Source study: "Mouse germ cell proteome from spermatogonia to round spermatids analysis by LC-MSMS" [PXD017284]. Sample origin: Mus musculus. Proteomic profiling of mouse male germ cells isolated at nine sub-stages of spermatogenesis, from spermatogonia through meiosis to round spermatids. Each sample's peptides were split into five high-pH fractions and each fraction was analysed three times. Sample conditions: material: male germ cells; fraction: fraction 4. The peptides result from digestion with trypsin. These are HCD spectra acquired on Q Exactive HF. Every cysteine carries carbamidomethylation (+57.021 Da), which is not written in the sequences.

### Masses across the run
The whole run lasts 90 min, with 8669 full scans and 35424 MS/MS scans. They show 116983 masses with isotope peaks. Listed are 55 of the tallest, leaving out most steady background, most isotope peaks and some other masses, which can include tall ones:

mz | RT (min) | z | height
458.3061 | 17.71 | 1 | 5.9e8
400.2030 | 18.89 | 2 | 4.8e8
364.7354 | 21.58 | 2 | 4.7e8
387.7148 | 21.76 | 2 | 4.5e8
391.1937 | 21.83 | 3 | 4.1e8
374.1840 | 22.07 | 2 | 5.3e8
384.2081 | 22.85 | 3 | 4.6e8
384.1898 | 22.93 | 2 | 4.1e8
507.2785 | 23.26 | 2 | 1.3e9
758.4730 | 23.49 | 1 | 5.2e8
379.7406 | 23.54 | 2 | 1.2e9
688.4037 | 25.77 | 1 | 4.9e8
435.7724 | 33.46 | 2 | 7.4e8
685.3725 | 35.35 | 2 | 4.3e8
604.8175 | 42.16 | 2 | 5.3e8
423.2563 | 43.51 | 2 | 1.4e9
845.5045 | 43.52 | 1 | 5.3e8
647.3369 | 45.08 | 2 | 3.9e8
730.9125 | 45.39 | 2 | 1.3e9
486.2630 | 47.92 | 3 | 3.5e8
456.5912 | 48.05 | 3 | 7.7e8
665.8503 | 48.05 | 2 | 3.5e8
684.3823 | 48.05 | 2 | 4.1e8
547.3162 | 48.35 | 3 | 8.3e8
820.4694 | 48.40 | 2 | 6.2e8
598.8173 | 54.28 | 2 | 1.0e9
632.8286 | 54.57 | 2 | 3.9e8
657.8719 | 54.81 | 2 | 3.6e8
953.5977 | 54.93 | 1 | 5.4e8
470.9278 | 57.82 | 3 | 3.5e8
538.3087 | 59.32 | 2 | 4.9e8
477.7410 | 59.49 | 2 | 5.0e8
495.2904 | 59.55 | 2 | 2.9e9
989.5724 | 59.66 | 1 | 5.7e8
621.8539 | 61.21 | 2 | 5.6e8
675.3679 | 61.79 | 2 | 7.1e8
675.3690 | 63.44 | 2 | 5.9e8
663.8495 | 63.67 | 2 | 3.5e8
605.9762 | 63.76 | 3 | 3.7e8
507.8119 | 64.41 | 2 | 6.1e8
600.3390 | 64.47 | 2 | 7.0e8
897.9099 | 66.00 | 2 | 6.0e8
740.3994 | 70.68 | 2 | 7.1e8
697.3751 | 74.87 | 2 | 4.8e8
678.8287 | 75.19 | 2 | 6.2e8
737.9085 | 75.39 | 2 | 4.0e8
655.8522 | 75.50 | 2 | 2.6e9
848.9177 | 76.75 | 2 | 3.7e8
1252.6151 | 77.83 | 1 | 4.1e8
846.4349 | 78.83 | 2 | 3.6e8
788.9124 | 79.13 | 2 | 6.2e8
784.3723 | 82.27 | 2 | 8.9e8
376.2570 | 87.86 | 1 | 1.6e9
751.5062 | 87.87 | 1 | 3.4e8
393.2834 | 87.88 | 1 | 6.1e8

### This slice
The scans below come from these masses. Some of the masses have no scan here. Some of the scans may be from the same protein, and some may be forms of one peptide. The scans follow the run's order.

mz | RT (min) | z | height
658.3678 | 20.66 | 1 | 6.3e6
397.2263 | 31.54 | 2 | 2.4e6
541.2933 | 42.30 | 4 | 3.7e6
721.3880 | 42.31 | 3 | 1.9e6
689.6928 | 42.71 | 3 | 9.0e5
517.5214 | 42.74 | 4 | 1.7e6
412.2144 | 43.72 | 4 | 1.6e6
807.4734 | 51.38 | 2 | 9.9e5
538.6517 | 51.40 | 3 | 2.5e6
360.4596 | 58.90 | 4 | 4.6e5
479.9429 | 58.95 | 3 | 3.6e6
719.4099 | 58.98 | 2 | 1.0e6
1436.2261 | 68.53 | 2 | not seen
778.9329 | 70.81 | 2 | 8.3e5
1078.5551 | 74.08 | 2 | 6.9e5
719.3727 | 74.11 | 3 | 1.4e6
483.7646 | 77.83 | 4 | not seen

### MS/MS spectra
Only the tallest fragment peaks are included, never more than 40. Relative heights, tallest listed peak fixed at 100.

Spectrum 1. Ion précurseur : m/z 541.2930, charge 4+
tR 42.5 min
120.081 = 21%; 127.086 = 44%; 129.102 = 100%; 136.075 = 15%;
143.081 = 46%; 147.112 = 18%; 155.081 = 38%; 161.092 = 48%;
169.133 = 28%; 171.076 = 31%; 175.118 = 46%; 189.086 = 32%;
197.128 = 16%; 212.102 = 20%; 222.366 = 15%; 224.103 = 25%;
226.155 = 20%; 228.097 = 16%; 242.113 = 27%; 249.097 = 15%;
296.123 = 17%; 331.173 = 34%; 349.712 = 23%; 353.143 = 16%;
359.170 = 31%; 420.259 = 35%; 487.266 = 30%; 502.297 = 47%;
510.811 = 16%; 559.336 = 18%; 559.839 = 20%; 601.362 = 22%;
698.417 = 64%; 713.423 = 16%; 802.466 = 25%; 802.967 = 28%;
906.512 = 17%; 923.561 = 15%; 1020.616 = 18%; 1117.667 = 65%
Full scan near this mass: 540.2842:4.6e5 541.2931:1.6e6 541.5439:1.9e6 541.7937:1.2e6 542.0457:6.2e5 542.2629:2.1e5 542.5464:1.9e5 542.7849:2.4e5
Peak identities: 175.118 (y1), 502.297 (y4), 601.362 (y5), 698.417 (y6), 349.712 (y6²⁺), 923.561 (y8), 1020.616 (y9), 510.811 (y9²⁺), 1117.667 (y10), 559.336 (y10²⁺), 802.466 (y15²⁺), 189.086 (b2), 171.076 (b2-H2O), 228.097 (b3-H2O), 161.092 (a2), 127.086 (int(GP-CO)), 155.081 (int(GP)), 169.133 (int(PV-CO)), 197.128 (int(PV)), 212.102 (int(PGG)), 224.103 (int(GPS-H2O)), 226.155 (int(KP)), 242.113 (int(GPS)), 359.170 (int(PGGF)), 420.259 (int(KPPP)), 487.266 (int(PGGFK)), 120.081 (immonium F), 559.839 (y10²⁺ 13C), 802.967 (y15²⁺ 13C)
Shortlist:
1) STGPSEPGGFKPPPKPVIVDR 90%

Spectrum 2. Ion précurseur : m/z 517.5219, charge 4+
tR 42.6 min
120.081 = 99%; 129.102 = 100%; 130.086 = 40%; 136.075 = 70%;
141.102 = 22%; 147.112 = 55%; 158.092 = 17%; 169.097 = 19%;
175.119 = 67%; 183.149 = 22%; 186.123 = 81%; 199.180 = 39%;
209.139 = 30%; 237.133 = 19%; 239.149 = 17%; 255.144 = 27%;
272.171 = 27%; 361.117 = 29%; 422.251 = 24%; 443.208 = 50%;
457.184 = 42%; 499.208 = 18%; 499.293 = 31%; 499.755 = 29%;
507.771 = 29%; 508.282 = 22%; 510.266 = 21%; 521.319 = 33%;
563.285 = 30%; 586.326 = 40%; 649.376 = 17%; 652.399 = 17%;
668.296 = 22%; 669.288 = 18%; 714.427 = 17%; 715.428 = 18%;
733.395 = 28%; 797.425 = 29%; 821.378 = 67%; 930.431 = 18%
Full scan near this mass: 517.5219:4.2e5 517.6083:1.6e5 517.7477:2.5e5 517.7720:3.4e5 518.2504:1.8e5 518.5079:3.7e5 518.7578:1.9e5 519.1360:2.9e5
Peak identities: 175.119 (y1), 272.171 (y2), 499.293 (y4), 586.326 (y5), 733.395 (y6), 158.092 (y1-NH3), 255.144 (y2-NH3), 507.771 (y9-NH3²⁺), 239.149 (b2-H2O), 120.081 (b2-H2O²⁺), 668.296 (b6-H2O), 669.288 (b6-NH3), 422.251 (int(PRPA)), 521.319 (int(PRPAV)), 649.376 (int(PRPAVQ))
Shortlist:
1) QKENADPRPAVQFSNLPR 90%

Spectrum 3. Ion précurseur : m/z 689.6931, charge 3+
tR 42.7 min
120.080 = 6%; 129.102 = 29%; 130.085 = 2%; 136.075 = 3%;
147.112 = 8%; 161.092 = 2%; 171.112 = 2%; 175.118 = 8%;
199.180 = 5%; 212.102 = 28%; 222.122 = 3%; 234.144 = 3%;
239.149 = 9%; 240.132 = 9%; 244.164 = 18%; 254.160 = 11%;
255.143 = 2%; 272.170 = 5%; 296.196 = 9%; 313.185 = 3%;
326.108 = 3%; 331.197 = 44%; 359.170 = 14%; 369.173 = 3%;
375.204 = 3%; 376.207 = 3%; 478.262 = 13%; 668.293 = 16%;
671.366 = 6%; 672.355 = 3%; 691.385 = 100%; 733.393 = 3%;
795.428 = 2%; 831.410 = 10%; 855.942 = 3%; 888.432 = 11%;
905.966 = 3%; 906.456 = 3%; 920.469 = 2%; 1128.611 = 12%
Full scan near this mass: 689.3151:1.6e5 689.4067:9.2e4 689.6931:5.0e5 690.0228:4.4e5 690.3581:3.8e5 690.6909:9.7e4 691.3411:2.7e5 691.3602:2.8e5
Same neutral mass as scan 2, at another charge and at about the same time. The peaks in common include that scan's y1, y2 and y6.
Peak identities: 175.118 (y1), 272.170 (y2), 733.393 (y6), 1128.611 (y10), 691.385 (y12²⁺), 905.966 (y16²⁺), 254.160 (y2-H2O), 255.143 (y2-NH3), 239.149 (b2-H2O), 240.132 (b2-NH3), 120.080 (b2-H2O²⁺), 369.173 (b3-NH3), 668.293 (b6-H2O), 171.112 (int(AV))
Shortlist:
1) QKENADPRPAVQFSNLPR 90%

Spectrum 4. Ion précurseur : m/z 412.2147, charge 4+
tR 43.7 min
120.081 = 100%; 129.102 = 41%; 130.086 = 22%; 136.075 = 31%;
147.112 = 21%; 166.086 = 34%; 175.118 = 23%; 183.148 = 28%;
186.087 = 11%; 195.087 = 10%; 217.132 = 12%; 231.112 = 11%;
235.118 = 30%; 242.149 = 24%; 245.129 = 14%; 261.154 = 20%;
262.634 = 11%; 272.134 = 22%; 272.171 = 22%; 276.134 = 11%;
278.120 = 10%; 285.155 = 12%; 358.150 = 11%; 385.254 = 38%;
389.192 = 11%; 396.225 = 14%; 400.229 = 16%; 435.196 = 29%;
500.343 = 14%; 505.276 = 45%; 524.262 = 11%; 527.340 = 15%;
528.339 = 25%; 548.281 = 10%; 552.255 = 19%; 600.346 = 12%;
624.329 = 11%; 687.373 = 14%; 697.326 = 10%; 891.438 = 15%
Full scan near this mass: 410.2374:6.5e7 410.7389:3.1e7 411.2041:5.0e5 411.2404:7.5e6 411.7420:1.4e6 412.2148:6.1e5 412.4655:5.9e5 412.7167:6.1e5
Peak identities: 147.112 (y1), 261.154 (y2), 505.276 (y4), 129.102 (y1-H2O), 130.086 (y1-NH3), 183.148 (a2), 358.150 (int(HGY)), 389.192 (int(PPHG)), 552.255 (int(PPHGY)), 120.081 (immonium F), 136.075 (immonium Y)
Shortlist:
1) LPPHGYPLEHPFNK 60%
2) something else 40%

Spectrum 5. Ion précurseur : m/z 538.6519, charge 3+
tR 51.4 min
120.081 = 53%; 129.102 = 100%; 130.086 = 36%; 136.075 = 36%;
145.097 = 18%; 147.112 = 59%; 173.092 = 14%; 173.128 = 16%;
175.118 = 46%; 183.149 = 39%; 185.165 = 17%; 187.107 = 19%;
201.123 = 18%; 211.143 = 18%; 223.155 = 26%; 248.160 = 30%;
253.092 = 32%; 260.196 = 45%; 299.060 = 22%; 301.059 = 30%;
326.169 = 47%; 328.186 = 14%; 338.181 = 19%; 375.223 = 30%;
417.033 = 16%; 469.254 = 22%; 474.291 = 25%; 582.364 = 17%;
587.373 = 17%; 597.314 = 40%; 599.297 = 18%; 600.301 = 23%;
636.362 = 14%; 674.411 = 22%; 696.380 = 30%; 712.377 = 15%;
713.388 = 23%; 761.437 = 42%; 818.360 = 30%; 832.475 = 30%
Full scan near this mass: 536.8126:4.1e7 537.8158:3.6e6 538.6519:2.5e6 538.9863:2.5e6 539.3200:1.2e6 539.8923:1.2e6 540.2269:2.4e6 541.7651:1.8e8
Peak identities: 147.112 (y1), 260.196 (y2), 375.223 (y3), 474.291 (y4), 587.373 (y5), 674.411 (y6), 761.437 (y7), 832.475 (y8), 129.102 (b2²⁺), 582.364 (b5), 130.086 (y1-NH3), 326.169 (int(PLD)), 328.186 (int(LDV))
Shortlist:
1) KKPLDVTASSLVDLK 99%

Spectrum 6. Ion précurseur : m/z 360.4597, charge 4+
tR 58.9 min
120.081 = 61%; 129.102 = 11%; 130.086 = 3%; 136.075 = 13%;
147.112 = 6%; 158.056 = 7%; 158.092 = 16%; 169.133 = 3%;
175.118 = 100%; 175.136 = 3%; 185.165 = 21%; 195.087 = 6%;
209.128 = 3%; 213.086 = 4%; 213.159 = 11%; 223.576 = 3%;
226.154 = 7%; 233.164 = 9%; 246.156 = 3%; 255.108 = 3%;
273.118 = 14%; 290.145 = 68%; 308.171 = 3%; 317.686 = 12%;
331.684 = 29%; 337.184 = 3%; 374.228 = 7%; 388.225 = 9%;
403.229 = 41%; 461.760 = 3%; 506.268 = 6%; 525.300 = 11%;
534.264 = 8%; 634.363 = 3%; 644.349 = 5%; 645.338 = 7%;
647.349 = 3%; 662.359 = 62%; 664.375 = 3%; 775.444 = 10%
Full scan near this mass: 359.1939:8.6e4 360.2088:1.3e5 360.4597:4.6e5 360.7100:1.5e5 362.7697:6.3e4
Peak identities: 175.118 (y1), 290.145 (y2), 403.229 (y3), 226.154 (b2), 525.300 (b5), 662.359 (b6), 331.684 (b6²⁺), 775.444 (b7), 388.225 (b7²⁺), 461.760 (b8²⁺), 158.092 (y1-NH3), 273.118 (y2-NH3), 209.128 (b2-NH3), 337.184 (b3-H2O), 644.349 (b6-H2O), 645.338 (b6-NH3), 634.363 (a6), 195.087 (int(GH)), 308.171 (int(IGH)), 534.264 (int(PEIGH)), 647.349 (int(PEIGHI)), 120.081 (immonium F)
Shortlist:
1) KPEIGHIFLLDR isolated at M+1 99%

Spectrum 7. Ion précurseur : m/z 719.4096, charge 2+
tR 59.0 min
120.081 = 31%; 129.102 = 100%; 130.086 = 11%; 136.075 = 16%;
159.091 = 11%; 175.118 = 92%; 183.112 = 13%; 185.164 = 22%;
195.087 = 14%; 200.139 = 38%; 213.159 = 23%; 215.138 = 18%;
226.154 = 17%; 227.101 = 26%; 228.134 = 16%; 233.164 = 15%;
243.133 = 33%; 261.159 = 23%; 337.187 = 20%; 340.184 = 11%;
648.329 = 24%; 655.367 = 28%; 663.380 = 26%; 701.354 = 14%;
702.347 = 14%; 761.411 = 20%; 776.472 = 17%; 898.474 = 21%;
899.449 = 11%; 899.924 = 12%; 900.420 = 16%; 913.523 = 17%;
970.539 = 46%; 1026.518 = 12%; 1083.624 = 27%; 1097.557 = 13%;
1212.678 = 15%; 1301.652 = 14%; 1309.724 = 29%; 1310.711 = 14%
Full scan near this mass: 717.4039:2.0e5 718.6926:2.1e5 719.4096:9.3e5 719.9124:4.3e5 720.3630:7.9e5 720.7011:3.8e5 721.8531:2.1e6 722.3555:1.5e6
Peak identities: 175.118 (y1), 663.380 (y5), 776.472 (y6), 913.523 (y7), 970.539 (y8), 1083.624 (y9), 1212.678 (y10), 1309.724 (y11), 655.367 (y11²⁺), 226.154 (b2), 337.187 (b3-H2O), 340.184 (int(PEI)), 120.081 (immonium F)
Shortlist:
1) KPEIGHIFLLDR 99%

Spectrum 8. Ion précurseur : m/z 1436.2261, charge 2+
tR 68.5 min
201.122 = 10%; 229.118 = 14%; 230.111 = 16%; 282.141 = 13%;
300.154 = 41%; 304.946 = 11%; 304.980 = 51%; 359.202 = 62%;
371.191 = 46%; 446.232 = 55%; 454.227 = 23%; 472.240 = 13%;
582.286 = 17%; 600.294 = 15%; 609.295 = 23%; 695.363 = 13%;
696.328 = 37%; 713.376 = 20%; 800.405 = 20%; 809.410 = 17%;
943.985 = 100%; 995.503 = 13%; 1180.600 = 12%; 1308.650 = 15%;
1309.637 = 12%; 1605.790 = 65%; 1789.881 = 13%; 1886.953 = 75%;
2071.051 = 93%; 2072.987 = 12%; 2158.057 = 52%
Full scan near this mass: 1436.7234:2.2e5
Peak identities: 359.202 (y3), 446.232 (y4), 609.295 (y5), 696.328 (y6), 809.410 (y7), 995.503 (y9), 1180.600 (y11), 1308.650 (y12), 1605.790 (y15), 1789.881 (y17), 1886.953 (y18), 943.985 (y18²⁺), 2071.051 (y20), 2158.057 (y21), 229.118 (b2), 300.154 (b3), 371.191 (b4), 472.240 (b5), 600.294 (b6), 713.376 (b7), 800.405 (b8), 282.141 (b3-H2O), 454.227 (b5-H2O), 582.286 (b6-H2O), 695.363 (b7-H2O), 201.122 (a2), 230.111 (int(TQ))
Shortlist:
1) DLAATQISPSPPSPSIQGQSVLSYSPSR isolated at M+1 99%

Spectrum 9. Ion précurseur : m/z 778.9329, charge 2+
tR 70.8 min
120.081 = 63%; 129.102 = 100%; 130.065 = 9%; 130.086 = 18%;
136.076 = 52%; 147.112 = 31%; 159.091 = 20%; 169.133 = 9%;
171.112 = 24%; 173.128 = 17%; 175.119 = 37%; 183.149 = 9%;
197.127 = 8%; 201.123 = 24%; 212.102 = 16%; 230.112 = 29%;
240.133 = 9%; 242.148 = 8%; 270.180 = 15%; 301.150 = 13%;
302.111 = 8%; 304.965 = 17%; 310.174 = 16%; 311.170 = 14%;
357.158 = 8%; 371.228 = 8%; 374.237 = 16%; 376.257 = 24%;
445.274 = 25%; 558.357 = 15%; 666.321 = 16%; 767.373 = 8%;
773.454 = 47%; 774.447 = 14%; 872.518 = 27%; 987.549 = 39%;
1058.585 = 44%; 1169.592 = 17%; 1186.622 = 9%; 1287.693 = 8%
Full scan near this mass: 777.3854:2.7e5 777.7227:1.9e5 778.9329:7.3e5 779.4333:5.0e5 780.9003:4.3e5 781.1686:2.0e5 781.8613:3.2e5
Peak identities: 147.112 (y1), 374.237 (y3), 445.274 (y4), 558.357 (y5), 773.454 (y8), 872.518 (y9), 987.549 (y10), 1058.585 (y11), 1186.622 (y12), 1287.693 (y13), 171.112 (b2), 270.180 (b3), 371.228 (b4), 129.102 (y1-H2O), 130.086 (y1-NH3), 301.150 (int(TQA))
Shortlist:
1) LGVTQADVGSALANLK 99%

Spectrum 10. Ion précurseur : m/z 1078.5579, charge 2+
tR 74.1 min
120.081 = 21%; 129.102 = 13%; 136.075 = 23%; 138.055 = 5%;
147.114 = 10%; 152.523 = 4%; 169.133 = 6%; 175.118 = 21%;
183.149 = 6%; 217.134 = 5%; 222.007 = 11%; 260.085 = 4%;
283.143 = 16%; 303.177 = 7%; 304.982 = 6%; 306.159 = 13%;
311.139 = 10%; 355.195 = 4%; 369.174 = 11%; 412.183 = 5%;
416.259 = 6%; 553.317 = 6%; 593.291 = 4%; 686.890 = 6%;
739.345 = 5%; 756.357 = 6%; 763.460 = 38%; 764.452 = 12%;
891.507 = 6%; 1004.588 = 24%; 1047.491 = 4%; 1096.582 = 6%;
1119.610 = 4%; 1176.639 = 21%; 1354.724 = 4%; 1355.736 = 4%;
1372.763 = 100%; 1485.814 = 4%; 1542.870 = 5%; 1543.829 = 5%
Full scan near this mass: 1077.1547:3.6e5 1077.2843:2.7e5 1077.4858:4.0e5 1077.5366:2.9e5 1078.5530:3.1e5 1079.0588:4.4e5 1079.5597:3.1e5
Peak identities: 175.118 (y1), 303.177 (y2), 416.259 (y3), 553.317 (y4), 763.460 (y6), 891.507 (y7), 1004.588 (y8), 1119.610 (y9), 1176.639 (y10), 1372.763 (y12), 686.890 (y12²⁺), 1542.870 (y14), 311.139 (b2), 412.183 (b3), 1355.736 (y12-NH3), 283.143 (a2), 260.085 (int(SDG)), 369.174 (int(PVGD)), 120.081 (immonium F), 136.075 (immonium Y)
Shortlist:
1) YFTSDGLPVGDLQPLHIQR 99%

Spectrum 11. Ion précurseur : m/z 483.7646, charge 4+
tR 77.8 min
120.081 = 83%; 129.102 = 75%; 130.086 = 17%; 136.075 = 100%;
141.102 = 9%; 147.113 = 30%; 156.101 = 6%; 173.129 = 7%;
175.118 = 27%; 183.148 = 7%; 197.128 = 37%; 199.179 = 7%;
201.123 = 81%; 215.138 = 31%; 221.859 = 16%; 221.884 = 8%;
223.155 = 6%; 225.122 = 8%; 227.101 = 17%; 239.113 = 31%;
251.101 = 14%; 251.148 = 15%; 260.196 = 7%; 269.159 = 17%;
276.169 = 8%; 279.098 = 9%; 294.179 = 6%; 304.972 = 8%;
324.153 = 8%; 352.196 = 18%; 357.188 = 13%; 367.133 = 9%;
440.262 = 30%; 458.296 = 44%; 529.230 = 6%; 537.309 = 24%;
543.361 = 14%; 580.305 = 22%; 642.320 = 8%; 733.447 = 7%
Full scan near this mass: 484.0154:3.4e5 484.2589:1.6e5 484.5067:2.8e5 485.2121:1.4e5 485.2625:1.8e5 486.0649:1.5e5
Peak identities: 147.113 (y1), 260.196 (y2), 458.296 (y4), 733.447 (y6), 580.305 (b5), 129.102 (y1-H2O), 130.086 (y1-NH3), 201.123 (a2), 197.128 (int(LT-H2O)), 215.138 (int(LT)), 223.155 (int(HL-CO)), 239.113 (int(TH)), 251.101 (int(YD-CO)), 251.148 (int(HL)), 276.169 (int(FK)), 279.098 (int(YD)), 352.196 (int(LTH)), 120.081 (immonium F), 136.075 (immonium Y)
Shortlist:
1) DLTHLVEIYDFKPTLK 90%

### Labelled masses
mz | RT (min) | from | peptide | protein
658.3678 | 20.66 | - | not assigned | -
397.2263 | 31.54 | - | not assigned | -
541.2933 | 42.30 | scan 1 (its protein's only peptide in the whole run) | STGPSEPGGFKPPPKPVIVDR | Mrpl19 (rests on one peptide)
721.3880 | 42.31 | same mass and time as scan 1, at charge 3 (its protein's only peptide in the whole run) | STGPSEPGGFKPPPKPVIVDR | Mrpl19 (rests on one peptide)
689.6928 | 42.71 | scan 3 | QKENADPRPAVQFSNLPR | Ddi2
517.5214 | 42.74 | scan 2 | QKENADPRPAVQFSNLPR | Ddi2
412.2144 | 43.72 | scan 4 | LPPHGYPLEHPFNK (uncertain) | Ash2l, if the peptide is right
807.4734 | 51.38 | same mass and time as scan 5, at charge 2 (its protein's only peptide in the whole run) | KKPLDVTASSLVDLK | Ccdc174 (rests on one peptide)
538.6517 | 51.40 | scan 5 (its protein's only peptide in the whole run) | KKPLDVTASSLVDLK | Ccdc174 (rests on one peptide)
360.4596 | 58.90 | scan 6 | KPEIGHIFLLDR isolated at M+1 | Vps33b
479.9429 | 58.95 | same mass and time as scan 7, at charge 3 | KPEIGHIFLLDR | Vps33b
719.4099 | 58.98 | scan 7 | KPEIGHIFLLDR | Vps33b
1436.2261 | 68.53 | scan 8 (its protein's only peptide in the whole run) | DLAATQISPSPPSPSIQGQSVLSYSPSR isolated at M+1 | Tmem209 (rests on one peptide)
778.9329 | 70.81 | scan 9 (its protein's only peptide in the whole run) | LGVTQADVGSALANLK | Pou4f1 (or a close relative) (rests on one peptide)
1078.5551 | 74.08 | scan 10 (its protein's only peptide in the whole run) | YFTSDGLPVGDLQPLHIQR | Mtbp (rests on one peptide)
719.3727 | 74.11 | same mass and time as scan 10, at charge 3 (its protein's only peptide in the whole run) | YFTSDGLPVGDLQPLHIQR | Mtbp (rests on one peptide)
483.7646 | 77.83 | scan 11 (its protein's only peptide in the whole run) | DLTHLVEIYDFKPTLK | R3hcc1 (rests on one peptide)